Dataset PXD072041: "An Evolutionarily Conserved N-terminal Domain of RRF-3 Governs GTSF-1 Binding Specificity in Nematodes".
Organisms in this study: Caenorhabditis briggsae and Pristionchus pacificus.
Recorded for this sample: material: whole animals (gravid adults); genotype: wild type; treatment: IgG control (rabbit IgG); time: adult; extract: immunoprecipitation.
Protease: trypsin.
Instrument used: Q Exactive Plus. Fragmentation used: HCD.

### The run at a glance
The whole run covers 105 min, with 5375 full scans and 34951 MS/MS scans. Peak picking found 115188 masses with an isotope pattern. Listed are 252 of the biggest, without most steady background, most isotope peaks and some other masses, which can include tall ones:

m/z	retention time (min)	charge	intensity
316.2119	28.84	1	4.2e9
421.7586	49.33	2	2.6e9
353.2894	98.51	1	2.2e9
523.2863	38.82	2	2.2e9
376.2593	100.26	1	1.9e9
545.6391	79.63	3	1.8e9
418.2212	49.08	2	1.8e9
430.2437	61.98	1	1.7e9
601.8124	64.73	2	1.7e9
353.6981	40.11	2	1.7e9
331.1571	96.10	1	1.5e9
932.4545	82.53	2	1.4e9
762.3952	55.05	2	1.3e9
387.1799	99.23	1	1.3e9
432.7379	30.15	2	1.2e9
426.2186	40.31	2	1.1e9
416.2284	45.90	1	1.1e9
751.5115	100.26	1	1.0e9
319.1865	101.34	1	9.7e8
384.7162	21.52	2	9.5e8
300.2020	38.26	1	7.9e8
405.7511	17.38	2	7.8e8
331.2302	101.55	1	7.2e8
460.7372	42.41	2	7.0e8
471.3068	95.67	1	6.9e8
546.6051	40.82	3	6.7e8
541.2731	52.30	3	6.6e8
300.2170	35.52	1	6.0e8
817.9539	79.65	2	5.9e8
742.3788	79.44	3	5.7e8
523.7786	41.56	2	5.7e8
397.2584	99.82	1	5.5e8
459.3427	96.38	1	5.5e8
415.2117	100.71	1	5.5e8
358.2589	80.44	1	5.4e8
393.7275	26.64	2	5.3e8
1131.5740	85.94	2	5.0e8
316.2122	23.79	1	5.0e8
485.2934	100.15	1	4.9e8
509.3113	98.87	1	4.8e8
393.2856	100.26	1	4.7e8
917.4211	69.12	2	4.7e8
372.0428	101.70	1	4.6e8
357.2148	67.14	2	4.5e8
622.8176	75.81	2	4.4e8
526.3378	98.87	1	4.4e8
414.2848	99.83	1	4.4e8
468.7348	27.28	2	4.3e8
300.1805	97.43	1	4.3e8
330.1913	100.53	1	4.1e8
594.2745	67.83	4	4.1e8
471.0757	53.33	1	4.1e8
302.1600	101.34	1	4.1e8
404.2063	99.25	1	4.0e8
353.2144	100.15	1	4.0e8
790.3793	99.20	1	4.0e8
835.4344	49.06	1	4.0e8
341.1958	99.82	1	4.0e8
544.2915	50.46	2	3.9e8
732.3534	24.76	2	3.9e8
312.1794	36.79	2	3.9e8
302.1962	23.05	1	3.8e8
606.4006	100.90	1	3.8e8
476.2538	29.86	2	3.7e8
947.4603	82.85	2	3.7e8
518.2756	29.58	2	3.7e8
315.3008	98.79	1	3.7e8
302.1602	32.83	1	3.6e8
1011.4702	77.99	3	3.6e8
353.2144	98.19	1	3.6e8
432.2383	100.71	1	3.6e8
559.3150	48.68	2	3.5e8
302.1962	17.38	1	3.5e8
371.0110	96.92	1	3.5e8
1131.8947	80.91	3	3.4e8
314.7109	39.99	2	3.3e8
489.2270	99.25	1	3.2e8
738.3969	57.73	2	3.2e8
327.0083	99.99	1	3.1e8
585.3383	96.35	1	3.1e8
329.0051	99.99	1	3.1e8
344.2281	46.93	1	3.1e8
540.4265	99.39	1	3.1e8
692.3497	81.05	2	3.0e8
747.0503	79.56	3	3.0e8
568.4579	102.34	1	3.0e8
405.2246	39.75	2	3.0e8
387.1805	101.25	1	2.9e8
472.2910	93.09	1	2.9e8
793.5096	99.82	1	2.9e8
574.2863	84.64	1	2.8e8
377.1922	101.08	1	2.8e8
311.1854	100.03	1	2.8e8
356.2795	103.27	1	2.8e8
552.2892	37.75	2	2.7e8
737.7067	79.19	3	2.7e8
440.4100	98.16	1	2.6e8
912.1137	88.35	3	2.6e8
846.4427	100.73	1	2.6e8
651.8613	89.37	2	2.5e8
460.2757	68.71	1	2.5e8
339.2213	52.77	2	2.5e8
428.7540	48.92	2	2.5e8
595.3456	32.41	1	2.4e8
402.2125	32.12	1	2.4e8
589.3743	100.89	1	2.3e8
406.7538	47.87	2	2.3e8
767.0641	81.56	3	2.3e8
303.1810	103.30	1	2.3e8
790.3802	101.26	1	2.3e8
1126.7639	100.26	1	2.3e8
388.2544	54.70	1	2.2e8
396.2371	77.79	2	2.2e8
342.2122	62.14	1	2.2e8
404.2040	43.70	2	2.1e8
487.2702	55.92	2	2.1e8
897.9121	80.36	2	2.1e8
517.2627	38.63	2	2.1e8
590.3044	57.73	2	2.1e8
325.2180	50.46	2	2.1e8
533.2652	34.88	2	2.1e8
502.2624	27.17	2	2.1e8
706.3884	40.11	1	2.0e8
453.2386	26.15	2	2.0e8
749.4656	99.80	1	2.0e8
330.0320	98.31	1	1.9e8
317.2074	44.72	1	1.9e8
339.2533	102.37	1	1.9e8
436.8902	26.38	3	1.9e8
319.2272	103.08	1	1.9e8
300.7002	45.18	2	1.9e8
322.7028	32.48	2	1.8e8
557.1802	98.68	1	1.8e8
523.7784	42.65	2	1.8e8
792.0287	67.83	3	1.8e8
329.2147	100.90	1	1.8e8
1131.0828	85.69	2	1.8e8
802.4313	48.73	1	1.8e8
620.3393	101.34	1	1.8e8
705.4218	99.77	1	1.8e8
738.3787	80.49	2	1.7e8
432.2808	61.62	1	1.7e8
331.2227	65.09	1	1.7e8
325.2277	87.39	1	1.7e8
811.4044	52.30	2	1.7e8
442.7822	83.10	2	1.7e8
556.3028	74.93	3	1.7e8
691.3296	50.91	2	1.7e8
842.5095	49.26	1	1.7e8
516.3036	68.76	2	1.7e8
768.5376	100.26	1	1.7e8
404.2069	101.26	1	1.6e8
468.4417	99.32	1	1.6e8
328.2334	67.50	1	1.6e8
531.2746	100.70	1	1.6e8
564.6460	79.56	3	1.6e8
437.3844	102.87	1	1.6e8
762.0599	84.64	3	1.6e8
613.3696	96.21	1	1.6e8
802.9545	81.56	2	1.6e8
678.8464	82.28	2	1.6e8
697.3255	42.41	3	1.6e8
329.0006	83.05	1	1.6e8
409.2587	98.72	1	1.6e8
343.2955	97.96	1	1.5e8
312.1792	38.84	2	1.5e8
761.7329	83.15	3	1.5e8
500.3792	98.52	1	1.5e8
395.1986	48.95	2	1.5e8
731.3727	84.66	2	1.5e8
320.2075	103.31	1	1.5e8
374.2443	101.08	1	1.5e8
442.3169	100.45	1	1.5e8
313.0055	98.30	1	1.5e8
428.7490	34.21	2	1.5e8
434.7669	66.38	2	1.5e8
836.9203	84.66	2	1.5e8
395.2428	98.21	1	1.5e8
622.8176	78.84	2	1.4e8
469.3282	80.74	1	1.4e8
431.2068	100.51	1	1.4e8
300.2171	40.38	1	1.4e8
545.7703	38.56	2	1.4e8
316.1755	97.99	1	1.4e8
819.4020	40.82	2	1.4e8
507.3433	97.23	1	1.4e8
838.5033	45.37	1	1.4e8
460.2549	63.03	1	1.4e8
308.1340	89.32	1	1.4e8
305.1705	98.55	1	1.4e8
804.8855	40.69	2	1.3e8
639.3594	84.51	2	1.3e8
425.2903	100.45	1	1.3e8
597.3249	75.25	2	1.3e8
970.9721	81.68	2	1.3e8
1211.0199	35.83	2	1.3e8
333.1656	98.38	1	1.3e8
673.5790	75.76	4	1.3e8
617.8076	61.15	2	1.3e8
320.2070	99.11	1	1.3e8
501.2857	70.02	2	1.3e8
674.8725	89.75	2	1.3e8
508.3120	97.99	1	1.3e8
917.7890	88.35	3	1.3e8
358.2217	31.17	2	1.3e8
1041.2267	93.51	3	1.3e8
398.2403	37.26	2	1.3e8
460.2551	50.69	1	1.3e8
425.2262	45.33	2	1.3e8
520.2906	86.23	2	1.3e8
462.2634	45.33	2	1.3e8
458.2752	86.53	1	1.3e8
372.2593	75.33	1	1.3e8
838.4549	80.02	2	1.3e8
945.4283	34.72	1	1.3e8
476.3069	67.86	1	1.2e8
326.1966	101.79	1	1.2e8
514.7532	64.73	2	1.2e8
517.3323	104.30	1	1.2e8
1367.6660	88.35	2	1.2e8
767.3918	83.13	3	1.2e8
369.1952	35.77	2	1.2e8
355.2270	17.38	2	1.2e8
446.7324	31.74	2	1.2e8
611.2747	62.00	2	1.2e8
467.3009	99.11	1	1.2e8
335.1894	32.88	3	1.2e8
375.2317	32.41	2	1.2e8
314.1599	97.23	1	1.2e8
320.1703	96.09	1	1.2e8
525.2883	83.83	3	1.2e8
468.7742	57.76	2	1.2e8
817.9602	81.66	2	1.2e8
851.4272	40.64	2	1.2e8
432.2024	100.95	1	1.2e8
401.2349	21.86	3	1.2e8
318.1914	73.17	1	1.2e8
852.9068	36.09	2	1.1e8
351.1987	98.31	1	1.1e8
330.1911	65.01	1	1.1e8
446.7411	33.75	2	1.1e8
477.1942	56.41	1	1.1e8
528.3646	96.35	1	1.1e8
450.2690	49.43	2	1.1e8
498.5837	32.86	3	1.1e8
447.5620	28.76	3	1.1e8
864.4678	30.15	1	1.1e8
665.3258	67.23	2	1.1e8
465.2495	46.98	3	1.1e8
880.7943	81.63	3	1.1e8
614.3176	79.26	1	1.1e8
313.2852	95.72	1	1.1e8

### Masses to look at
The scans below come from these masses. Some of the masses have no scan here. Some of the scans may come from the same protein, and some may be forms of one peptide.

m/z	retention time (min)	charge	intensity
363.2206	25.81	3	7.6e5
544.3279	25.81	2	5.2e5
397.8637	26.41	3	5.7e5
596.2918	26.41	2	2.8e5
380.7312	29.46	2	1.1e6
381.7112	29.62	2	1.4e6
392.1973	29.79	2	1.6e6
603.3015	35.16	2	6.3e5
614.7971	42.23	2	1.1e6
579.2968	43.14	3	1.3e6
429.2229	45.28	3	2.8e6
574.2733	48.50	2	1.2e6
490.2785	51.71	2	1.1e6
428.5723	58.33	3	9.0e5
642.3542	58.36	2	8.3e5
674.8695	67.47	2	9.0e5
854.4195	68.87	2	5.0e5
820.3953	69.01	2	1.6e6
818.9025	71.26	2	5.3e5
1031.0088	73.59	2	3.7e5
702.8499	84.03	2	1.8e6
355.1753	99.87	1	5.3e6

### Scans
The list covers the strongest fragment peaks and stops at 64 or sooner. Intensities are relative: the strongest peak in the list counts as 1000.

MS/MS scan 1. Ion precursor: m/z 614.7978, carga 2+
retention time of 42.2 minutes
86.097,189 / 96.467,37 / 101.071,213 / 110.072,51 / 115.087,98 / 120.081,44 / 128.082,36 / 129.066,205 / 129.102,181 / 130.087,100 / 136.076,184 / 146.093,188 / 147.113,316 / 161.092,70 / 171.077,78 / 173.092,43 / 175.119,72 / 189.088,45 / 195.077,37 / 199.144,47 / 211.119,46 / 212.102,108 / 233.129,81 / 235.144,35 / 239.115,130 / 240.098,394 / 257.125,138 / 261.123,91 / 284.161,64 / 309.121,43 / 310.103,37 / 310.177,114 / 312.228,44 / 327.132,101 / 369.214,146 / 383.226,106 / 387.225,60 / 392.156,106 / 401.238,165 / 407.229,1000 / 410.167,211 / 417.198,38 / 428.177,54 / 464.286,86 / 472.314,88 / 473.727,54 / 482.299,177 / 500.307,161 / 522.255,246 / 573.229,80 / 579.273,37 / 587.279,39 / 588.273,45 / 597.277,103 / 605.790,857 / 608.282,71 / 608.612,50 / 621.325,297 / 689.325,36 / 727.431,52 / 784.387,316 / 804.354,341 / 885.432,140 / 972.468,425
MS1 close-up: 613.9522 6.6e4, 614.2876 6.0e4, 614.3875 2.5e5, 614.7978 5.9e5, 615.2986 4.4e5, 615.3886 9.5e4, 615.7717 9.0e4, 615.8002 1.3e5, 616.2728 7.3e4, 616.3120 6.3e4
Matches: {"QQSTYVDPYK": "very high"}
Protein: Propionyl-CoA carboxylase alpha chain, mitochondrial (WBGene00113354, A0A2A6BGC9, Pristionchus pacificus)
Annotated peaks: 407.229 is y3+, 605.790 is precursor-H2O++, 972.468 is y8+, 240.098 is b2-NH3+, 804.354 is b7-H2O+, 784.387 is y6+, 147.113 is y1+, 621.325 is y5+, 522.255 is y4+, 101.071 is a1+, 136.076 is immonium Y, 129.102 is y1-H2O+, 885.432 is y7+, 257.125 is b2+, 239.115 is b2-H2O+, 310.177 is y2+, 327.132 is b3-NH3+, 130.087 is y1-NH3+, 261.123 is PY internal, 233.129 is PY-CO internal, 171.077 is ST-H2O internal, 161.092 is ST-CO internal, 428.177 is b4-NH3+, 189.088 is ST internal, 689.325 is b6-H2O+

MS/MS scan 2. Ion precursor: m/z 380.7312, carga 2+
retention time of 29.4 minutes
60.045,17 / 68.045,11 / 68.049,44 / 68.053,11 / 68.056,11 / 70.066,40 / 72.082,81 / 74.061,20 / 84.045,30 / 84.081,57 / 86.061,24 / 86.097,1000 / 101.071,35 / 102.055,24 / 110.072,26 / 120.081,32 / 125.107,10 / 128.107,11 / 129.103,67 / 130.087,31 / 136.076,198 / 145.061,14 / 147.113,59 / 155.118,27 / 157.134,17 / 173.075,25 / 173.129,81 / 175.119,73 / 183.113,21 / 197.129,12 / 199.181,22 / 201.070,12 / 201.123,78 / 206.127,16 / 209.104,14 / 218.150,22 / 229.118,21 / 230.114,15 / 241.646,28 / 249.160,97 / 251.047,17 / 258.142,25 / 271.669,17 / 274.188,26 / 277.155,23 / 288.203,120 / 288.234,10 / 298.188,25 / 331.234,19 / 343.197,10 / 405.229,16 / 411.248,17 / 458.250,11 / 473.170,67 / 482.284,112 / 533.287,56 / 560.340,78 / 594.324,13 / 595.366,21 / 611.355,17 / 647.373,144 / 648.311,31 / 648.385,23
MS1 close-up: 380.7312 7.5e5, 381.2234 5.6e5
Matches: {"LSTQLAK": "moderate"}
Protein: Puf-12 (WBGene00114744, A0A2A6CIK5, Pristionchus pacificus), if the peptide is right
Annotated peaks: 86.097 is immonium L/I, 647.373 is y6+, 173.129 is a2+, 201.123 is b2+, 560.340 is y5+, 129.103 is y1-H2O+, 147.113 is y1+, 84.081 is immonium K-NH3, 101.071 is immonium Q, 130.087 is y1-NH3+, 84.045 is immonium Q-NH3, 218.150 is y2+, 183.113 is b2-H2O+, 74.061 is immonium T, 331.234 is y3+, 60.045 is immonium S, 271.669 is y5-H2O++, 230.114 is TQ internal, 343.197 is TQL internal

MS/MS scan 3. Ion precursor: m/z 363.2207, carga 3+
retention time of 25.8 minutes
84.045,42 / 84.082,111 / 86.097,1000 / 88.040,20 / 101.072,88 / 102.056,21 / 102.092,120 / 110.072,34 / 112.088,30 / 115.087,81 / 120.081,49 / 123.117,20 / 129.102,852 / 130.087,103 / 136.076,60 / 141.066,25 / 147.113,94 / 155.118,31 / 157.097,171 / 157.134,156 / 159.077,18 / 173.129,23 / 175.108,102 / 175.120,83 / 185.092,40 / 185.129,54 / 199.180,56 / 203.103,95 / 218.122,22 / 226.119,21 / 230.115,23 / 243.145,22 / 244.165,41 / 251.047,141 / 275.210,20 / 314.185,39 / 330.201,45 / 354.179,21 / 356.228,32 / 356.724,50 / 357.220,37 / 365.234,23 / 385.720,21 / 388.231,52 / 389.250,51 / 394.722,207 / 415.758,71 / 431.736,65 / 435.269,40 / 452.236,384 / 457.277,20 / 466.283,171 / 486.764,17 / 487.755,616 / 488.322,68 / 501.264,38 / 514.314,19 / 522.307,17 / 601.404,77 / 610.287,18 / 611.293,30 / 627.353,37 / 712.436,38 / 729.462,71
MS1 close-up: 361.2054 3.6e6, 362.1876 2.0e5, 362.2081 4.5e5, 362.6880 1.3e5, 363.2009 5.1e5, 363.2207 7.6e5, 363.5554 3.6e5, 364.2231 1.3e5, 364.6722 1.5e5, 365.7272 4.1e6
Matches: {"GVTTQIVNKK": "very high"}
Protein: Propionyl-CoA carboxylase alpha chain, mitochondrial (WBGene00113354, A0A2A6BGC9, Pristionchus pacificus)
Annotated peaks: 86.097 is immonium L/I, 129.102 is a2+, 466.283 is y8++, 157.097 is b2+, 84.082 is immonium K-NH3, 130.087 is y1-NH3+, 175.108 is TT-CO internal, 203.103 is TT internal, 147.113 is y1+, 101.072 is immonium Q, 601.404 is y5+, 729.462 is y6+, 415.758 is y7++, 488.322 is y4+, 389.250 is y3+, 356.724 is y6-NH3++, 84.045 is immonium Q-NH3, 185.092 is TT-H2O internal, 712.436 is y6-NH3+, 357.220 is precursor-H2O+++, 230.115 is TQ internal, 365.234 is y6++, 243.145 is NK internal, 457.277 is y8-H2O++, 275.210 is y2+

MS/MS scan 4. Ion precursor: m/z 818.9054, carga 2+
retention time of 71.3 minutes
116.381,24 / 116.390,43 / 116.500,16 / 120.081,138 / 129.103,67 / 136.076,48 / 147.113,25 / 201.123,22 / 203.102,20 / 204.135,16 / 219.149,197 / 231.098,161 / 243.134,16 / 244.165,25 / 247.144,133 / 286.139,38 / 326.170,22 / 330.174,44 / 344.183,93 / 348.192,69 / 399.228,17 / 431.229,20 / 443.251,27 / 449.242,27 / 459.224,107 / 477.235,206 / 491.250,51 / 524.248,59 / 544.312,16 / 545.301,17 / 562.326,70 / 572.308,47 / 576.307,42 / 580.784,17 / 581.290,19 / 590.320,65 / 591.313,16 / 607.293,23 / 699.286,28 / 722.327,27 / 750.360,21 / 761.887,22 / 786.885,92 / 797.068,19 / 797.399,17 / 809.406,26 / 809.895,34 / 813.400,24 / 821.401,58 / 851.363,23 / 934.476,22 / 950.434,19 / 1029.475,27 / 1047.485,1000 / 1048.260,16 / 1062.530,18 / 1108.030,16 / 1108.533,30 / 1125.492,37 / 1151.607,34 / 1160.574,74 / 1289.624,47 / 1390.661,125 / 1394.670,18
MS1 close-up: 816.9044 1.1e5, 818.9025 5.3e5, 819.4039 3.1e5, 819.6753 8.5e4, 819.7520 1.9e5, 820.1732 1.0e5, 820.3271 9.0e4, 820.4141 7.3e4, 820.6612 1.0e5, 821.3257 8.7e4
Matches: {"FVTEIPVEDEETTK": "very high"}
Protein: Propionyl-CoA carboxylase alpha chain, mitochondrial (WBGene00113354, A0A2A6BGC9, Pristionchus pacificus)
Annotated peaks: 1047.485 is y9+, 477.235 is b4+, 219.149 is a2+, 231.098 is TE internal, 120.081 is immonium F, 247.144 is b2+, 1390.661 is y12+, 459.224 is b4-H2O+, 344.183 is TEI internal, 1160.574 is y10+, 562.326 is a5+, 348.192 is b3+, 129.103 is y1-H2O+, 590.320 is b5+, 524.248 is y9++, 1289.624 is y11+, 572.308 is b5-H2O+, 809.895 is precursor-H2O++, 699.286 is PVEDEE internal, 443.251 is VTEI internal, 722.327 is y6+, 449.242 is a4+, 1029.475 is y9-H2O+, 147.113 is y1+, 851.363 is y7+, 607.293 is y5+, 201.123 is VT internal, 326.170 is PVE internal, 203.102 is TT internal, 581.290 is y10++ isotope, 950.434 is y8+, 580.784 is y10++, 243.134 is EI internal

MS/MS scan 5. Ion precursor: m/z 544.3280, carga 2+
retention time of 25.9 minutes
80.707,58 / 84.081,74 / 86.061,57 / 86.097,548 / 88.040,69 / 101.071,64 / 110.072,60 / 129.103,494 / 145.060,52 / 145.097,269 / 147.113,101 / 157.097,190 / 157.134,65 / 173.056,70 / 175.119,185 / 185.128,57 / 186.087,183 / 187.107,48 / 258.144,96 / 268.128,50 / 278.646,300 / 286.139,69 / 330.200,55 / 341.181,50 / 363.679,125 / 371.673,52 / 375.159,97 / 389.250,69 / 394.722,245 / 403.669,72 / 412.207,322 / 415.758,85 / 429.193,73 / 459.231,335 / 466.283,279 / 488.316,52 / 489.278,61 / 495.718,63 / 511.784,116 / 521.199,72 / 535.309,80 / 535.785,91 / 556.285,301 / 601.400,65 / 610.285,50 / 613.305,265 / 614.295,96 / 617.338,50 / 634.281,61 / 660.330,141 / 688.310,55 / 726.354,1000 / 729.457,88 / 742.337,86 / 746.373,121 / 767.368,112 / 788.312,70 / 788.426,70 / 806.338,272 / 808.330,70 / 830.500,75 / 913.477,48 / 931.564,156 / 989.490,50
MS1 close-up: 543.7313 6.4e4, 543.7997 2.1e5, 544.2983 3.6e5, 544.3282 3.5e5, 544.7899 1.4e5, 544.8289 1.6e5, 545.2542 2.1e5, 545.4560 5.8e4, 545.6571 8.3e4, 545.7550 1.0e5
The same neutral mass as scan 3, in a different charge state and at about the same time. The peaks in common include that scan's b2+, y1+, y3+, y4+, y5+, y6+, y7++ and y8++.
Matches: {"GVTTQIVNKK": "very high"}
Protein: Propionyl-CoA carboxylase alpha chain, mitochondrial (WBGene00113354, A0A2A6BGC9, Pristionchus pacificus)
Annotated peaks: 86.097 is immonium L/I, 129.103 is a2+, 466.283 is y8++, 157.097 is b2+, 931.564 is y8+, 147.113 is y1+, 258.144 is b3+, 729.457 is y6+, 415.758 is y7++, 830.500 is y7+, 84.081 is immonium K-NH3, 389.250 is y3+, 601.400 is y5+, 101.071 is immonium Q, 488.316 is y4+, 341.181 is b4-H2O+

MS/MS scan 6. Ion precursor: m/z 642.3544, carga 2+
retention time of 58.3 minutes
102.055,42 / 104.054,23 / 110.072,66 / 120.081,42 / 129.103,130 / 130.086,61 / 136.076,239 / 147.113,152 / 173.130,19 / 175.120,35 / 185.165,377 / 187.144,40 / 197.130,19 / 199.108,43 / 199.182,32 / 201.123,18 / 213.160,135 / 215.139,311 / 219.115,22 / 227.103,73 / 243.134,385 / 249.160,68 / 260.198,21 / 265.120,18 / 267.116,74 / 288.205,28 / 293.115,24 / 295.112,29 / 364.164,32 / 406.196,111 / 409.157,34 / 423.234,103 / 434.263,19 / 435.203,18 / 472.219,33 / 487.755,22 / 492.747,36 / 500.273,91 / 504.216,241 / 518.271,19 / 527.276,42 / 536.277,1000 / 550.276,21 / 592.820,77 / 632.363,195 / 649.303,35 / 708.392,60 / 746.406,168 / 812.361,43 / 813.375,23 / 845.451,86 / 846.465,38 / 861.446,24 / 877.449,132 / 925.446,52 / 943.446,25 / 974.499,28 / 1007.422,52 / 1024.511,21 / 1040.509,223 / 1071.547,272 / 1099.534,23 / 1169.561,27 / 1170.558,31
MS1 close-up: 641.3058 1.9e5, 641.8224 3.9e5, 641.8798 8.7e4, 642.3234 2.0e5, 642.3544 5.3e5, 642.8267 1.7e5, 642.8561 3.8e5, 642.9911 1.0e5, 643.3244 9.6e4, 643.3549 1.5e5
Matches: {"VLPEHAVDYIK": "very high"}
Protein: Propionyl-CoA carboxylase alpha chain, mitochondrial (WBGene00113354, A0A2A6BGC9, Pristionchus pacificus)
Annotated peaks: 536.277 is y9++, 185.165 is a2+, 1071.547 is y9+, 136.076 is immonium Y, 147.113 is y1+, 213.160 is b2+, 129.103 is y1-H2O+, 423.234 is y7++, 845.451 is y7+, 592.820 is y10++, 227.103 is PE internal, 110.072 is immonium H, 130.086 is y1-NH3+, 708.392 is y6+, 199.108 is PE-CO internal, 527.276 is y9-H2O++, 102.055 is immonium E, 364.164 is PEH internal, 974.499 is y8+, 861.446 is b8+, 487.755 is y8++, 1024.511 is b9+, 260.198 is y2+

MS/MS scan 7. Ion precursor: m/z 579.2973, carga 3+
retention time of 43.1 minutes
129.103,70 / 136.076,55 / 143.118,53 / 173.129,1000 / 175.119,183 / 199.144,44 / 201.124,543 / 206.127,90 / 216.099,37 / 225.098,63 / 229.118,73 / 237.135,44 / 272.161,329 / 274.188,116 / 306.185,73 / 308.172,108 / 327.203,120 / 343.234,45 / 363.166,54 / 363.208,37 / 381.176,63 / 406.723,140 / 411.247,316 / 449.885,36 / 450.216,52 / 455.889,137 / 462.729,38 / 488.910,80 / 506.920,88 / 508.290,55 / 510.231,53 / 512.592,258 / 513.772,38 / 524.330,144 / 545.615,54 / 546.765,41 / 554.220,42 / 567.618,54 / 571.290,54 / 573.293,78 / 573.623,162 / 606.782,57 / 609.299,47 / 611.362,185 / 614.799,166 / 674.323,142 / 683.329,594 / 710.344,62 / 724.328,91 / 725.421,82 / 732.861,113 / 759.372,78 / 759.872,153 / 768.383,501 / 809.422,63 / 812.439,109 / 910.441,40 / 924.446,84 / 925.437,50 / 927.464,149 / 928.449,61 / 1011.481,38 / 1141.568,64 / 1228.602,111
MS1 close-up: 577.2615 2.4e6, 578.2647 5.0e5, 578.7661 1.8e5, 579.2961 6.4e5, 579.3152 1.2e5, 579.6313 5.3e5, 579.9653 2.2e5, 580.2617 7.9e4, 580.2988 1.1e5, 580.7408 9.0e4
Matches: {"TVAVHSDVDSNSLHVR": "very high"}
Protein: Propionyl-CoA carboxylase alpha chain, mitochondrial (WBGene00113354, A0A2A6BGC9, Pristionchus pacificus)
Annotated peaks: 173.129 is a2+, 683.329 is y12++, 201.124 is b2+, 768.383 is y14++, 272.161 is b3+, 411.247 is y3+, 512.592 is y14+++, 611.362 is y5+, 175.119 is y1+, 614.799 is y11++, 573.623 is precursor-NH3+++, 759.872 is y14-NH3++, 927.464 is y8+, 524.330 is y4+, 674.323 is y12-H2O++, 406.723 is y7++, 274.188 is y2+, 732.861 is y13++, 1228.602 is y11+, 812.439 is y7+, 308.172 is AVH internal, 206.127 is y3++, 924.446 is b9+, 488.910 is y13+++, 759.372 is y14-H2O++, 573.293 is precursor-H2O+++, 306.185 is y5++, 1141.568 is y10+, 809.422 is b8+, 225.098 is HS internal, 710.344 is b7+, 606.782 is b12++, 508.290 is b5+, 545.615 is y15+++, 571.290 is y10++, 237.135 is VH internal, 910.441 is y8-NH3+, 462.729 is b9++, 1011.481 is b10+, 513.772 is y9++, 363.208 is y6++

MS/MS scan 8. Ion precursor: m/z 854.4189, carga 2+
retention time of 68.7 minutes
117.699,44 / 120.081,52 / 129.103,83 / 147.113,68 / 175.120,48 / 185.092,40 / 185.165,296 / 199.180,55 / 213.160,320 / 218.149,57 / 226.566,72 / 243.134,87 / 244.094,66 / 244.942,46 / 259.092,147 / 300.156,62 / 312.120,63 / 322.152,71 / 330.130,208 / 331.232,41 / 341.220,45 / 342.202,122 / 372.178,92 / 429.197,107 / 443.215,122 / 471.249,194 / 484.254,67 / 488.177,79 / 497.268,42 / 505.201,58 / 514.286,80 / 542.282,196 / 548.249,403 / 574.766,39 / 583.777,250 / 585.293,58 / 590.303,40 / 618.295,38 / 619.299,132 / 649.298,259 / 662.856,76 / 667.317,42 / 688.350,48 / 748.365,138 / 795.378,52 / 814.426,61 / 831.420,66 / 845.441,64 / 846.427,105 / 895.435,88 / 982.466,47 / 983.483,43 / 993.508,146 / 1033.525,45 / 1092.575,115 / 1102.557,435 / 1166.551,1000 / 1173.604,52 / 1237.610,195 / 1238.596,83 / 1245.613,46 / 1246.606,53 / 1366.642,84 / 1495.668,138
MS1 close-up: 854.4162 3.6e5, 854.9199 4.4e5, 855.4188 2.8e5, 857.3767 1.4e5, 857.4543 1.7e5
Matches: {"VIEEAPSSFVTPEM[Oxidation]R": "very high"}
Protein: Propionyl-CoA carboxylase alpha chain, mitochondrial (WBGene00113354, A0A2A6BGC9, Pristionchus pacificus)
Annotated peaks: 1166.551 is y10+, 1102.557 is y10-CH4SO+, 548.249 is y4+, 213.160 is b2+, 185.165 is a2+, 649.298 is y5+, 583.777 is y10++, 330.130 is EEA internal, 542.282 is b5+, 471.249 is b4+, 259.092 is EE internal, 1495.668 is y13+, 748.365 is y6+, 619.299 is y11++, 443.215 is IEEA internal, 342.202 is b3+, 372.178 is IEE internal, 895.435 is y7+, 243.134 is IE internal, 1366.642 is y12+, 514.286 is a5+, 322.152 is y2+, 484.254 is y4-CH4SO+, 312.120 is EEA-H2O internal, 120.081 is immonium F, 175.120 is y1+, 982.466 is y8+, 185.092 is PS internal

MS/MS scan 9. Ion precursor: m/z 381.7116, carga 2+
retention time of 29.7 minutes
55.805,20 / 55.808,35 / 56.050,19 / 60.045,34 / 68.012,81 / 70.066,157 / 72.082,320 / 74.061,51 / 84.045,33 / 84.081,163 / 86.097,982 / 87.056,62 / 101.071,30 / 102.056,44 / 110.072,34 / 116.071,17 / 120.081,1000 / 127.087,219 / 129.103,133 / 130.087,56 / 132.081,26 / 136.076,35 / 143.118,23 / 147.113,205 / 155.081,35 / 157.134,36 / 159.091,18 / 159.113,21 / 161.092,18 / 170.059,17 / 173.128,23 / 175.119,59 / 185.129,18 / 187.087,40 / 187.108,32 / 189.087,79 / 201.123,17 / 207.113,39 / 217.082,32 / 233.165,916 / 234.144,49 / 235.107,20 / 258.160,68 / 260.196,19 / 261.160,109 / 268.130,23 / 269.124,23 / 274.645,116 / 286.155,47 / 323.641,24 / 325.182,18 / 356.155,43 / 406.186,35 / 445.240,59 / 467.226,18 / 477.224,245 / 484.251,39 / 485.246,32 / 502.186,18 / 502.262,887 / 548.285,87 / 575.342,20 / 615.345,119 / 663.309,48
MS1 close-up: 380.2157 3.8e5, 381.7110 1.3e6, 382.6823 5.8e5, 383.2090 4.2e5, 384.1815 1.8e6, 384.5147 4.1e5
Matches: {"FIGPNSK": "high"}
Protein: Propionyl-CoA carboxylase alpha chain, mitochondrial (WBGene00113354, A0A2A6BGC9, Pristionchus pacificus)
Annotated peaks: 120.081 is immonium F, 86.097 is immonium L/I, 233.165 is a2+, 502.262 is y5+, 127.087 is GP-CO internal, 147.113 is y1+, 84.081 is immonium K-NH3, 70.066 is immonium P, 129.103 is y1-H2O+, 615.345 is y6+, 261.160 is b2+, 87.056 is immonium N, 445.240 is y4+, 130.087 is y1-NH3+, 234.144 is y2+, 356.155 is GPNS internal, 484.251 is y5-H2O+, 155.081 is GP internal, 60.045 is immonium S, 269.124 is GPN internal

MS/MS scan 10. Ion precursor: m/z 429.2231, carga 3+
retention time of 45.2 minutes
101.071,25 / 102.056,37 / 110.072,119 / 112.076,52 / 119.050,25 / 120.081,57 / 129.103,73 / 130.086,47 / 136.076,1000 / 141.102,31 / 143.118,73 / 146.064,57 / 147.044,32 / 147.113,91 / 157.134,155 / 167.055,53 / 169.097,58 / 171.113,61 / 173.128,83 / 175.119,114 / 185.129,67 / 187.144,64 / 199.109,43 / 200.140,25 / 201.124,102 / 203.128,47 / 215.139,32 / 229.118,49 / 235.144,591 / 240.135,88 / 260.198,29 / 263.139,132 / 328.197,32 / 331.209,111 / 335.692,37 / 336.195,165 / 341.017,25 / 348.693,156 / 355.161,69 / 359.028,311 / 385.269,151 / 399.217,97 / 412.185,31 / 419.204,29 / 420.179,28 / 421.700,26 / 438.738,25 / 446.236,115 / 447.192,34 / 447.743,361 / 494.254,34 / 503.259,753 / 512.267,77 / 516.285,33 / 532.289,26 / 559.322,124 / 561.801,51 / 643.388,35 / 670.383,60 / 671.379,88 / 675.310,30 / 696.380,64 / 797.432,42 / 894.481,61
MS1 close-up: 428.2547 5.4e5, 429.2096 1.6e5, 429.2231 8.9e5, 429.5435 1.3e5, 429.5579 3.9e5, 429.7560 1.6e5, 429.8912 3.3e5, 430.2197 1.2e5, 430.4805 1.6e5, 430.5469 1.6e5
Matches: {"YVEPTHIDGVR": "very high"}
Protein: Propionyl-CoA carboxylase alpha chain, mitochondrial (WBGene00113354, A0A2A6BGC9, Pristionchus pacificus)
Annotated peaks: 136.076 is immonium Y, 503.259 is y9-H2O++, 235.144 is a2+, 447.743 is y8++, 348.693 is y6++, 263.139 is b2+, 559.322 is y5+, 110.072 is immonium H, 446.236 is y4+, 175.119 is y1+, 331.209 is y3+, 201.124 is VE-CO internal, 399.217 is y7++, 512.267 is y9++, 696.380 is y6+, 171.113 is PT-CO internal, 894.481 is y8+, 561.801 is y10++, 229.118 is VE internal, 199.109 is PT internal, 797.432 is y7+, 102.056 is immonium E, 438.738 is y8-H2O++

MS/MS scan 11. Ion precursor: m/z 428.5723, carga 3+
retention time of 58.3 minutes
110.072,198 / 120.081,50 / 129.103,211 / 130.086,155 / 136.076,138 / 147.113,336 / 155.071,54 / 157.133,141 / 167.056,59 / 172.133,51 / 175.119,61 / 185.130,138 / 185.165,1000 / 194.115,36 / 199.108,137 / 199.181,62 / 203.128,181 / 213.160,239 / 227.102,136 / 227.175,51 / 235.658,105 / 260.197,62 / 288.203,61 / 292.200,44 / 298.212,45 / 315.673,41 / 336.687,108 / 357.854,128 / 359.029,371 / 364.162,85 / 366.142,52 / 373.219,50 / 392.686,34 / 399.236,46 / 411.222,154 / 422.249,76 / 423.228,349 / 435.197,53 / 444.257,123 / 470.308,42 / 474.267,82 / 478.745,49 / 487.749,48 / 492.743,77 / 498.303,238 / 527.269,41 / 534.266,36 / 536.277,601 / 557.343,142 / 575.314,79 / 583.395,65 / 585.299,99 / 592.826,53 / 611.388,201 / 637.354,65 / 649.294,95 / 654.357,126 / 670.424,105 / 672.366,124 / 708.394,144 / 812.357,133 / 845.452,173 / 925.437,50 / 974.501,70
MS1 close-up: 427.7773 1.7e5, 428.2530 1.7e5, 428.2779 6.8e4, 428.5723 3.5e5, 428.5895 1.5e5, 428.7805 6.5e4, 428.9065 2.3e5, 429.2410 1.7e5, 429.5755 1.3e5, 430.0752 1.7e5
Same neutral mass as scan 6, in a different charge state and at about the same time. The peaks in common include scan 6's y2+, y6+, y7+, y7++, y8+, y8++, y9++ and y10++.
Matches: {"VLPEHAVDYIK": "very high"}
Protein: Propionyl-CoA carboxylase alpha chain, mitochondrial (WBGene00113354, A0A2A6BGC9, Pristionchus pacificus)
Annotated peaks: 185.165 is a2+, 536.277 is y9++, 423.228 is y7++, 147.113 is y1+, 213.160 is b2+, 129.103 is y1-H2O+, 110.072 is immonium H, 845.452 is y7+, 130.086 is y1-NH3+, 708.394 is y6+, 136.076 is immonium Y, 199.108 is PE-CO internal, 227.102 is PE internal, 357.854 is y9+++, 649.294 is PEHAVD internal, 364.162 is PEH internal, 974.501 is y8+, 637.354 is y5+, 260.197 is y2+, 435.197 is PEHA internal, 592.826 is y10++, 478.745 is y8-H2O++, 487.749 is y8++, 292.200 is b3-H2O+, 527.269 is y9-H2O++, 534.266 is PEHAV internal

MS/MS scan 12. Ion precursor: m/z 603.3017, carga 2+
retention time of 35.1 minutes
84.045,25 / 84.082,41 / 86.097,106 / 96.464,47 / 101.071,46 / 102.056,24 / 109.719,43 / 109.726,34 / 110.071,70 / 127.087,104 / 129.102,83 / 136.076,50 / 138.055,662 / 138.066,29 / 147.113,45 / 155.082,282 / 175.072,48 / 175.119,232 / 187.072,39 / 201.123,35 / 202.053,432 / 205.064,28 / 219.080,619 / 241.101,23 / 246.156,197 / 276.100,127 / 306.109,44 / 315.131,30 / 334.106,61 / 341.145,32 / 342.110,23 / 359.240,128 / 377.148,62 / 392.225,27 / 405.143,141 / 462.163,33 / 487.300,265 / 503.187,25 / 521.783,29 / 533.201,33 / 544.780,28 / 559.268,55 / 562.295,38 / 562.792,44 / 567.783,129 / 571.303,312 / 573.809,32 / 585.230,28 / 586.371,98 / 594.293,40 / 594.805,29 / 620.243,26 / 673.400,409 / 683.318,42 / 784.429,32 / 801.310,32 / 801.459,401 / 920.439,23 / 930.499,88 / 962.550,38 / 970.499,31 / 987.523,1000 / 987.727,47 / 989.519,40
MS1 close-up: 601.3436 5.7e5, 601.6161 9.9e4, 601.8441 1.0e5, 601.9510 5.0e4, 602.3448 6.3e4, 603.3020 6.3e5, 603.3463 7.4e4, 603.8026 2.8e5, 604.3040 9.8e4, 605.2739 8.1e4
Matches: {"AM[Oxidation]GEQSVQLAR": "very high"}
Protein: Propionyl-CoA carboxylase alpha chain, mitochondrial (WBGene00113354, A0A2A6BGC9, Pristionchus pacificus)
Annotated peaks: 987.523 is y9+, 219.080 is b2+, 673.400 is y6+, 801.459 is y7+, 571.303 is precursor-CH4SO++, 155.082 is b2-CH4SO+, 487.300 is y4+, 175.119 is y1+, 246.156 is y2+, 405.143 is b4+, 567.783 is y10++, 359.240 is y3+, 276.100 is b3+, 86.097 is immonium L/I, 586.371 is y5+, 930.499 is y8+, 377.148 is a4+, 334.106 is M[Oxidation]GE internal, 559.268 is y10-NH3++, 101.071 is immonium Q, 594.293 is precursor-H2O++, 187.072 is GE internal, 533.201 is b5+, 462.163 is M[Oxidation]GEQ internal, 784.429 is y7-NH3+, 341.145 is b4-CH4SO+, 970.499 is y9-NH3+, 315.131 is GEQ internal, 205.064 is M[Oxidation]G internal, 392.225 is y7-H2O++, 84.045 is immonium E-H2O, 102.056 is immonium E

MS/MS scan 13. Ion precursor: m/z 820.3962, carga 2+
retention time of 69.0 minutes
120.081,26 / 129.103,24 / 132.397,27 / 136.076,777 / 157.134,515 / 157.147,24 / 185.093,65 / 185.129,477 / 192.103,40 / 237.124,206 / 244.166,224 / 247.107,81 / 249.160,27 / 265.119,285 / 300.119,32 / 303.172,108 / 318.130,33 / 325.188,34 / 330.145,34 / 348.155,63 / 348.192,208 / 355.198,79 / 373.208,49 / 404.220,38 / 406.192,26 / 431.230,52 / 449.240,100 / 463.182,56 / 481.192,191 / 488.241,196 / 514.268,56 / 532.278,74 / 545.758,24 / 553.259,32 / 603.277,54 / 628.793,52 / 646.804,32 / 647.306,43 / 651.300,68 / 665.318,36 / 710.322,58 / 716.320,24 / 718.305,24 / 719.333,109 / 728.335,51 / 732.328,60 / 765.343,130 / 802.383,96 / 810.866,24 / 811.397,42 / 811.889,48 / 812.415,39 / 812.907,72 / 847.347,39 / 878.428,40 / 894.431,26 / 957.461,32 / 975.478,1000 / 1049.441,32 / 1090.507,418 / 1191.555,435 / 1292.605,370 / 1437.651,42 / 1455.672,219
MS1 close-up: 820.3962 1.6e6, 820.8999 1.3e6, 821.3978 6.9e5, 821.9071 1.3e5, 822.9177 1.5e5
Matches: {"AIYTTDPINYDEPK": "very high"}
Protein: Propionyl-CoA carboxylase alpha chain, mitochondrial (WBGene00113354, A0A2A6BGC9, Pristionchus pacificus)
Annotated peaks: 975.478 is y8+, 136.076 is immonium Y, 157.134 is a2+, 185.129 is b2+, 1191.555 is y10+, 1090.507 is y9+, 1292.605 is y11+, 265.119 is YT internal, 244.166 is y2+, 1455.672 is y12+, 348.192 is b3+, 237.124 is YT-CO internal, 488.241 is y4+, 481.192 is YTTD internal, 765.343 is y6+, 719.333 is y12-H2O++, 449.240 is b4+, 247.107 is YT-H2O internal, 355.198 is y3-H2O+, 532.278 is b5-H2O+, 651.300 is y5+, 603.277 is PINYD internal, 431.230 is b4-H2O+, 728.335 is y12++, 373.208 is y3+, 811.889 is precursor-NH3++, 647.306 is b6-H2O+, 811.397 is precursor-H2O++, 1437.651 is y12-H2O+, 878.428 is y7+, 665.318 is b6+, 325.188 is PIN internal, 318.130 is TTD internal, 300.119 is TTD-H2O internal, 957.461 is y8-H2O+, 646.804 is y11++, 129.103 is y1-H2O+, 545.758 is y9++

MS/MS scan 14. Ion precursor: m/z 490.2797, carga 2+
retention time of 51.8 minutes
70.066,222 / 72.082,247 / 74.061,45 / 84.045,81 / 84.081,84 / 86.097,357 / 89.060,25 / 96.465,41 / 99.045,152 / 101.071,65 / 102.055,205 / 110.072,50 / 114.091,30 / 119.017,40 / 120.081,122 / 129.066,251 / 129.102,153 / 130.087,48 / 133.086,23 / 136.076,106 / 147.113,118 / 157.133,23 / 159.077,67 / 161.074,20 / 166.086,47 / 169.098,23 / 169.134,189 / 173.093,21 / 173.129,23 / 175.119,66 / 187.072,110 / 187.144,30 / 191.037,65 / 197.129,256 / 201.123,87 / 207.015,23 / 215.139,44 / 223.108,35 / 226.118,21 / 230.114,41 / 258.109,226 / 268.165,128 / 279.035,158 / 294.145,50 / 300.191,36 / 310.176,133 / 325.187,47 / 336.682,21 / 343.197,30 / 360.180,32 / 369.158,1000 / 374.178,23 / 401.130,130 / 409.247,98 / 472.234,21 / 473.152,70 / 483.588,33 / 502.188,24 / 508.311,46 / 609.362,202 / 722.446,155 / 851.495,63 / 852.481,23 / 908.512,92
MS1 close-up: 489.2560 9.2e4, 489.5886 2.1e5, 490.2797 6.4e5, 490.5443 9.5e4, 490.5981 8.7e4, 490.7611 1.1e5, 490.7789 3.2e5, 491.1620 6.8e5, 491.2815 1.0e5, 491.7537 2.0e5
Matches: {"AGEITVVYK": "very high"}
Protein: Propionyl-CoA carboxylase alpha chain, mitochondrial (WBGene00113354, A0A2A6BGC9, Pristionchus pacificus)
Annotated peaks: 86.097 is immonium L/I, 129.066 is b2+, 72.082 is immonium V, 258.109 is b3+, 102.055 is immonium E, 609.362 is y5+, 722.446 is y6+, 129.102 is y1-H2O+, 310.176 is y2+, 147.113 is y1+, 136.076 is immonium Y, 409.247 is y3+, 908.512 is y8+, 84.081 is immonium K-NH3, 84.045 is immonium E-H2O, 101.071 is a2+, 851.495 is y7+, 130.087 is y1-NH3+, 508.311 is y4+, 74.061 is immonium T, 230.114 is a3+, 300.191 is TVV internal, 472.234 is b5+

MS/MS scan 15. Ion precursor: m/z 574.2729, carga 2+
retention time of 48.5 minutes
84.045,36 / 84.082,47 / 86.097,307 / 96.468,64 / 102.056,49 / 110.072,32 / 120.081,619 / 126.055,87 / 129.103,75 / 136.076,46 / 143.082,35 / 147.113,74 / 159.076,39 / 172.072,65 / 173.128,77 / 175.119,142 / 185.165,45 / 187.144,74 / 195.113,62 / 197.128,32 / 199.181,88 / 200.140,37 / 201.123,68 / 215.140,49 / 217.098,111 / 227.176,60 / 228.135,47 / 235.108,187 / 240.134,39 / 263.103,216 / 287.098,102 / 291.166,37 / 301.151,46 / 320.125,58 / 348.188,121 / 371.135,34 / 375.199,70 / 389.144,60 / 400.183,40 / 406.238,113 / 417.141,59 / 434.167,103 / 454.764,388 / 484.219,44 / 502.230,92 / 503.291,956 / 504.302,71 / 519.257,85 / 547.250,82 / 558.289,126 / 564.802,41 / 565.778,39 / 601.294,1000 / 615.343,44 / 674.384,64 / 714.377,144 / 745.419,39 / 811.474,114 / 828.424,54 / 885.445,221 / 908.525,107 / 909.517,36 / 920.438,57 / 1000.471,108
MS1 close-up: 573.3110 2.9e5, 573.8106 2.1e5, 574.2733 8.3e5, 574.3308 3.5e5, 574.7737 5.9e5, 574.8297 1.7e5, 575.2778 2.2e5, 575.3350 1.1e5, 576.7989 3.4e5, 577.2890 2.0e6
Matches: {"FDGNLPEAER": "very high"}
Protein: Puf-12 (WBGene00114744, A0A2A6CIK5, Pristionchus pacificus)
Annotated peaks: 601.294 is y5+, 120.081 is immonium F, 86.097 is immonium L/I, 885.445 is y8+, 263.103 is b2+, 235.108 is a2+, 714.377 is y6+, 175.119 is y1+, 1000.471 is y9+, 434.167 is b4+, 287.098 is DGN internal, 519.257 is a5+, 547.250 is b5+, 375.199 is y3+, 172.072 is GN internal, 417.141 is b4-NH3+, 320.125 is b3+, 828.424 is y7+, 102.056 is immonium E, 228.135 is NL internal, 301.151 is y5++, 400.183 is DGNL internal, 200.140 is NL-CO internal, 84.045 is immonium E-H2O

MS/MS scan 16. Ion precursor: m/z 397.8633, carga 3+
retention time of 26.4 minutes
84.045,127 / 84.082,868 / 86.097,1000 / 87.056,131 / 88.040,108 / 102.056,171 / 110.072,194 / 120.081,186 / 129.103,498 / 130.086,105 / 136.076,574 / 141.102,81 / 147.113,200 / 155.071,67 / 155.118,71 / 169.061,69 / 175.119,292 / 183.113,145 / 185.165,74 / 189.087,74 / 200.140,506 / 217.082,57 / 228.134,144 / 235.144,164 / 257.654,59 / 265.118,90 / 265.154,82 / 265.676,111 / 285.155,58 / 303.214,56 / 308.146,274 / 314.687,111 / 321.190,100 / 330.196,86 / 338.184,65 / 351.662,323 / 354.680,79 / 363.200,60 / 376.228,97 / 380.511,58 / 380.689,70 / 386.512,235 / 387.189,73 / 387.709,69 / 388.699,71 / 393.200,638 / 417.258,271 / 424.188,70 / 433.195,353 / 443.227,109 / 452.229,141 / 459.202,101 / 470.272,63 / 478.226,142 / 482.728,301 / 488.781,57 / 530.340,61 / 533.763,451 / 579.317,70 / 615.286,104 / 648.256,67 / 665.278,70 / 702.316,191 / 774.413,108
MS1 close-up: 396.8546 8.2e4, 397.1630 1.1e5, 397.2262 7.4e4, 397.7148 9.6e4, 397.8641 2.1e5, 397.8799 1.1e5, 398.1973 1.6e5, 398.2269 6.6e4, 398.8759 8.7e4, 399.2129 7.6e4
Matches: {"NLVYSHDTSR": "very high"}
Protein: Puf-12 (WBGene00114744, A0A2A6CIK5, Pristionchus pacificus)
Annotated peaks: 86.097 is immonium L/I, 136.076 is immonium Y, 200.140 is a2+, 433.195 is y7++, 351.662 is y6++, 482.728 is y8++, 175.119 is y1+, 308.146 is y5++, 110.072 is immonium H, 702.316 is y6+, 228.134 is b2+, 478.226 is y4+, 87.056 is a1+, 88.040 is immonium D, 615.286 is y5+, 189.087 is TS internal, 424.188 is y7-H2O++, 363.200 is y3+, 217.082 is DT internal

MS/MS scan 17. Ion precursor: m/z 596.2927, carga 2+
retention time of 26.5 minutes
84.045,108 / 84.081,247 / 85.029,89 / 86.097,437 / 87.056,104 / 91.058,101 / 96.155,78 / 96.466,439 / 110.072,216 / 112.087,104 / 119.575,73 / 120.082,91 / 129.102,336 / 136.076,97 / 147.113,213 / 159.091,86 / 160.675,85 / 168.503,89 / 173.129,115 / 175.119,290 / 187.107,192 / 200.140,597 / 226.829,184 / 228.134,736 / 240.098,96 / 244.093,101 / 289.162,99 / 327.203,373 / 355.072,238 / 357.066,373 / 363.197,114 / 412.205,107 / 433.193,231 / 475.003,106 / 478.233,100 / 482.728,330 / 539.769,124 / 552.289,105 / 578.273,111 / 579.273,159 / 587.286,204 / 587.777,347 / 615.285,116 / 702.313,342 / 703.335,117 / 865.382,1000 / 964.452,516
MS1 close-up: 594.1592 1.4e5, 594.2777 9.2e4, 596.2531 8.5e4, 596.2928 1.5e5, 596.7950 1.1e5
The same neutral mass as scan 16, in a different charge state and at about the same time. The peaks in common include that scan's b2+, y1+, y3+, y5+, y6+, y7++ and y8++.
Matches: {"NLVYSHDTSR": "very high"}
Protein: Puf-12 (WBGene00114744, A0A2A6CIK5, Pristionchus pacificus)
Annotated peaks: 865.382 is y7+, 228.134 is b2+, 200.140 is a2+, 964.452 is y8+, 86.097 is immonium L/I, 327.203 is b3+, 587.777 is precursor-NH3++, 702.313 is y6+, 482.728 is y8++, 175.119 is y1+, 433.193 is y7++, 110.072 is immonium H, 587.286 is precursor-H2O++, 615.285 is y5+, 363.197 is y3+, 112.087 is immonium R-NH3, 87.056 is a1+, 136.076 is immonium Y

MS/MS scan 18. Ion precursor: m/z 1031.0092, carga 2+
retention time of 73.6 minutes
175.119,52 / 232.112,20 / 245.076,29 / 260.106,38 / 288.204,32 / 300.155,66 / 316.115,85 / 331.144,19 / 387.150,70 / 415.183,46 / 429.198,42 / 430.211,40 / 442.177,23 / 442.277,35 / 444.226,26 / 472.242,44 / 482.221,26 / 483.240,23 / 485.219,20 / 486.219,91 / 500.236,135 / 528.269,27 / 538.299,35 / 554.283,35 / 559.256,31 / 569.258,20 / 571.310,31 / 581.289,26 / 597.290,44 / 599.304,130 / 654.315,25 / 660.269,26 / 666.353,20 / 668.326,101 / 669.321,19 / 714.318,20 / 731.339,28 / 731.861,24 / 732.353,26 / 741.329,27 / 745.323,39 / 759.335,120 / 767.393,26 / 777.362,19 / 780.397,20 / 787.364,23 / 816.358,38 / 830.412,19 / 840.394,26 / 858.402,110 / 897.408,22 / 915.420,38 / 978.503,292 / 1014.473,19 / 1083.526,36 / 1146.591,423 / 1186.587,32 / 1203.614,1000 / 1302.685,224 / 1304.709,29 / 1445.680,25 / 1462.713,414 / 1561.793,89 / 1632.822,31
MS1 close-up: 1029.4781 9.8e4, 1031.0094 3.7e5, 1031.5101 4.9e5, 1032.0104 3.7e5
Matches: {"LADEAVC[Carbamidomethyl]VGPAPTNQSYLR": "very high"}
Protein: Propionyl-CoA carboxylase alpha chain, mitochondrial (WBGene00113354, A0A2A6BGC9, Pristionchus pacificus)
Annotated peaks: 1203.614 is y11+, 1146.591 is y10+, 1462.713 is y13+, 978.503 is y8+, 1302.685 is y12+, 500.236 is b5+, 599.304 is b6+, 759.335 is b7+, 858.402 is b8+, 1561.793 is y14+, 316.115 is ADE internal, 387.150 is ADEA internal, 300.155 is b3+, 175.119 is y1+, 415.183 is DEAV internal, 472.242 is a5+, 429.198 is b4+, 430.211 is AVC[Carbamidomethyl]V internal, 915.420 is b9+, 260.106 is VC[Carbamidomethyl] internal, 1083.526 is b11+, 538.299 is y4+, 288.204 is y2+, 1186.587 is y11-NH3+, 1632.822 is y15+, 571.310 is a6+, 245.076 is DE internal, 731.339 is a7+, 741.329 is b7-H2O+, 482.221 is b5-H2O+, 581.289 is b6-H2O+, 840.394 is b8-H2O+, 1445.680 is y13-NH3+, 731.861 is y13++, 897.408 is b9-H2O+, 780.397 is y6+, 232.112 is VC[Carbamidomethyl]-CO internal, 666.353 is y5+, 331.144 is AVC[Carbamidomethyl] internal, 830.412 is a8+

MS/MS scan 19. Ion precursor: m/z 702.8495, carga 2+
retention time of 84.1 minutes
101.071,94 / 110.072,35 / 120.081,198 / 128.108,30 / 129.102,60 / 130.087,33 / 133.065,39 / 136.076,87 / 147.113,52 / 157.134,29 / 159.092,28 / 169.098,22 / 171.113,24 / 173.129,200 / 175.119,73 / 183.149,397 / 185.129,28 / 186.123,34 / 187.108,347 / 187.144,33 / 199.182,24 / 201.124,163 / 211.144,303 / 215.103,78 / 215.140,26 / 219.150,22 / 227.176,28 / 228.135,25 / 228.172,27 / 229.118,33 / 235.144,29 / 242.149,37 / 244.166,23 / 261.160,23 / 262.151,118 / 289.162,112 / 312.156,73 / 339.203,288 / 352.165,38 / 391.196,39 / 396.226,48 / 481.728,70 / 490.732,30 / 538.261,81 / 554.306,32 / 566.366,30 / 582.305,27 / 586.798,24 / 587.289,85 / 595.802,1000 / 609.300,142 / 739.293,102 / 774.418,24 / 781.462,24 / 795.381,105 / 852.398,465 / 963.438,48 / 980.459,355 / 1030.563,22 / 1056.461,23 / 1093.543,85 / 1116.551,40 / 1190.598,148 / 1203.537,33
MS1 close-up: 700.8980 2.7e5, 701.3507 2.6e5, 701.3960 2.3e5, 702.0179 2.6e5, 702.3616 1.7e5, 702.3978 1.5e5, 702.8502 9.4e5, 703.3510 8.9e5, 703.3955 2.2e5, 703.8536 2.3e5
Matches: {"DVPLQGWAFESR": "very high"}
Protein: Propionyl-CoA carboxylase alpha chain, mitochondrial (WBGene00113354, A0A2A6BGC9, Pristionchus pacificus)
Annotated peaks: 595.802 is y10++, 852.398 is y7+, 183.149 is PL-CO internal, 980.459 is y8+, 187.108 is a2+, 211.144 is PL internal, 339.203 is PLQ internal, 120.081 is immonium F, 1190.598 is y10+, 609.300 is y5+, 262.151 is y2+, 795.381 is y6+, 101.071 is immonium Q, 1093.543 is y9+, 587.289 is y10-NH3++, 538.261 is y4+, 215.103 is b2+, 175.119 is y1+, 312.156 is b3+, 481.728 is y8-H2O++, 396.226 is PLQG internal, 963.438 is y8-NH3+, 391.196 is y3+, 242.149 is LQ internal, 490.732 is y8++, 159.092 is immonium W, 582.305 is PLQGW internal, 586.798 is y10-H2O++

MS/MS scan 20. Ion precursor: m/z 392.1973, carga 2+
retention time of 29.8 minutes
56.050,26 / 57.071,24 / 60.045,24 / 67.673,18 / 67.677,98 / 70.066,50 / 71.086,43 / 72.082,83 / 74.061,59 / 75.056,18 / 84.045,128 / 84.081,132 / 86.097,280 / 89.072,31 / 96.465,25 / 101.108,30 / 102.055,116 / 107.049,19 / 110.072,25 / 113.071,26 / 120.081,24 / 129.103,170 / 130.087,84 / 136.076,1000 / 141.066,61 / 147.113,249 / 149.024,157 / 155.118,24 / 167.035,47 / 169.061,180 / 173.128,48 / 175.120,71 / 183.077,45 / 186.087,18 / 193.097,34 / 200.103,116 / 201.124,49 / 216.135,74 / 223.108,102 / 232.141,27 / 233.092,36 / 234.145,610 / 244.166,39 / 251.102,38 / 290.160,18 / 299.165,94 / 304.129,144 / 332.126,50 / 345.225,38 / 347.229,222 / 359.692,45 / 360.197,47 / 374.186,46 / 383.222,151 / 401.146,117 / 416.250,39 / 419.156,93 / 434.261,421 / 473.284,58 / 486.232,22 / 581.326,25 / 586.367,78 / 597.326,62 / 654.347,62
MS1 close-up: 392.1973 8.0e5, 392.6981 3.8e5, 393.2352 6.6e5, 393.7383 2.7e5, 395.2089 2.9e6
Matches: {"EGYSLSK": "very high"}
Protein: Propionyl-CoA carboxylase alpha chain, mitochondrial (WBGene00113354, A0A2A6BGC9, Pristionchus pacificus)
Annotated peaks: 136.076 is immonium Y, 234.145 is y2+, 434.261 is y4+, 86.097 is immonium L/I, 147.113 is y1+, 347.229 is y3+, 169.061 is b2-H2O+, 129.103 is y1-H2O+, 84.081 is immonium K-NH3, 84.045 is immonium E-H2O, 102.055 is a1+, 223.108 is YS-CO internal, 299.165 is y5++, 419.156 is b4-H2O+, 130.087 is y1-NH3+, 216.135 is y2-H2O+, 597.326 is y5+, 654.347 is y6+, 332.126 is b3-H2O+, 201.124 is SL internal, 173.128 is SL-CO internal, 416.250 is y4-H2O+, 251.102 is YS internal, 233.092 is YS-H2O internal, 101.108 is immonium K, 60.045 is immonium S, 290.160 is y5-H2O++

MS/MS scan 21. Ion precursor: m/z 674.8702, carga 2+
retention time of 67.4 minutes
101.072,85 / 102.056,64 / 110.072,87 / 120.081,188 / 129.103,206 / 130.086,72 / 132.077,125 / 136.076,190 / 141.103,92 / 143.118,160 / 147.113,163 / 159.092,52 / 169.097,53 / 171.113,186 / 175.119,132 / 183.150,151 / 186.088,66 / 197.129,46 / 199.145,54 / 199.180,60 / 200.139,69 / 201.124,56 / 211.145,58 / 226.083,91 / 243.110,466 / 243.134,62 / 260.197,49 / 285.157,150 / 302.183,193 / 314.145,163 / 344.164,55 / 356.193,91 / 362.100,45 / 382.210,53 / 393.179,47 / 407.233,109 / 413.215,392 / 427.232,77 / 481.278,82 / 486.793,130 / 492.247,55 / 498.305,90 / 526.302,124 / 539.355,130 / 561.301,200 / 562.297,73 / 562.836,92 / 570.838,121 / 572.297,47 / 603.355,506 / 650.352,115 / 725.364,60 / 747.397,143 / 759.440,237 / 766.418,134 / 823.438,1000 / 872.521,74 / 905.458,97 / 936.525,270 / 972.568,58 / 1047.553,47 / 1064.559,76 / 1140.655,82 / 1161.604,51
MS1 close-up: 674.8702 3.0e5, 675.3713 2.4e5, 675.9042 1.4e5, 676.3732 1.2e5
Matches: {"VANQIGYPVM[Oxidation]IK": "very high"}
Protein: Propionyl-CoA carboxylase alpha chain, mitochondrial (WBGene00113354, A0A2A6BGC9, Pristionchus pacificus)
Annotated peaks: 823.438 is y7+, 603.355 is y5+, 243.110 is NQ internal, 413.215 is b4+, 936.525 is y8+, 759.440 is y7-CH4SO+, 129.103 is y1-H2O+, 136.076 is immonium Y, 171.113 is b2+, 147.113 is y1+, 314.145 is ANQ internal, 143.118 is a2+, 285.157 is b3+, 766.418 is y6+, 539.355 is y5-CH4SO+, 526.302 is b5+, 407.233 is y3+, 356.193 is NQI internal, 498.305 is a5+, 101.072 is immonium Q, 427.232 is ANQI internal, 872.521 is y8-CH4SO+, 130.086 is y1-NH3+, 186.088 is AN internal, 344.164 is PVM[Oxidation] internal, 1161.604 is y10-NH3+, 260.197 is y2+, 1047.553 is y9-NH3+, 197.129 is PV internal

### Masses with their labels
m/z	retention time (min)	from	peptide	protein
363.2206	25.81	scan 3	GVTTQIVNKK	Propionyl-CoA carboxylase alpha chain, mitochondrial (A0A2A6BGC9)
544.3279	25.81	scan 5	GVTTQIVNKK	Propionyl-CoA carboxylase alpha chain, mitochondrial (A0A2A6BGC9)
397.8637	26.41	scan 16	NLVYSHDTSR	Puf-12 (A0A2A6CIK5)
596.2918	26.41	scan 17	NLVYSHDTSR	Puf-12 (A0A2A6CIK5)
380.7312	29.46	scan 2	LSTQLAK (uncertain)	Puf-12 (A0A2A6CIK5), if the peptide is right
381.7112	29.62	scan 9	FIGPNSK	Propionyl-CoA carboxylase alpha chain, mitochondrial (A0A2A6BGC9)
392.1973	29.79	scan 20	EGYSLSK	Propionyl-CoA carboxylase alpha chain, mitochondrial (A0A2A6BGC9)
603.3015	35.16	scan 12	AM[Oxidation]GEQSVQLAR	Propionyl-CoA carboxylase alpha chain, mitochondrial (A0A2A6BGC9)
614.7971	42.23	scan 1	QQSTYVDPYK	Propionyl-CoA carboxylase alpha chain, mitochondrial (A0A2A6BGC9)
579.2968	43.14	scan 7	TVAVHSDVDSNSLHVR	Propionyl-CoA carboxylase alpha chain, mitochondrial (A0A2A6BGC9)
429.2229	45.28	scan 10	YVEPTHIDGVR	Propionyl-CoA carboxylase alpha chain, mitochondrial (A0A2A6BGC9)
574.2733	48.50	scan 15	FDGNLPEAER	Puf-12 (A0A2A6CIK5)
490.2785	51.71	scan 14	AGEITVVYK	Propionyl-CoA carboxylase alpha chain, mitochondrial (A0A2A6BGC9)
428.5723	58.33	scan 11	VLPEHAVDYIK	Propionyl-CoA carboxylase alpha chain, mitochondrial (A0A2A6BGC9)
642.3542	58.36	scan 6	VLPEHAVDYIK	Propionyl-CoA carboxylase alpha chain, mitochondrial (A0A2A6BGC9)
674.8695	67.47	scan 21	VANQIGYPVM[Oxidation]IK	Propionyl-CoA carboxylase alpha chain, mitochondrial (A0A2A6BGC9)
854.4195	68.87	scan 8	VIEEAPSSFVTPEM[Oxidation]R	Propionyl-CoA carboxylase alpha chain, mitochondrial (A0A2A6BGC9)
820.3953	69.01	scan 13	AIYTTDPINYDEPK	Propionyl-CoA carboxylase alpha chain, mitochondrial (A0A2A6BGC9)
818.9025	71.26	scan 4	FVTEIPVEDEETTK	Propionyl-CoA carboxylase alpha chain, mitochondrial (A0A2A6BGC9)
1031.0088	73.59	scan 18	LADEAVC[Carbamidomethyl]VGPAPTNQSYLR	Propionyl-CoA carboxylase alpha chain, mitochondrial (A0A2A6BGC9)
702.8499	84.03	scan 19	DVPLQGWAFESR	Propionyl-CoA carboxylase alpha chain, mitochondrial (A0A2A6BGC9)
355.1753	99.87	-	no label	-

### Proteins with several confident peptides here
- Scans 1, 3, 4, 5, 6, 7, 8, 9, 10, 11, 12, 13, 14, 18, 19, 20 and 21: 15 peptides of Propionyl-CoA carboxylase alpha chain, mitochondrial (WBGene00113354, A0A2A6BGC9, Pristionchus pacificus). These scans cover residues 222-235, 262-296, 336-342, 381-392, 413-419, 472-486, 488-498, 561-572, 593-603, 677-686, 691-704, 749-767 and 775-785 of its 980 residues.
- Scans 15, 16 and 17: 2 peptides of Puf-12 (WBGene00114744, A0A2A6CIK5, Pristionchus pacificus). These scans cover residues 413-422 and 816-825 of its 891 residues. Scan 2 may belong here too.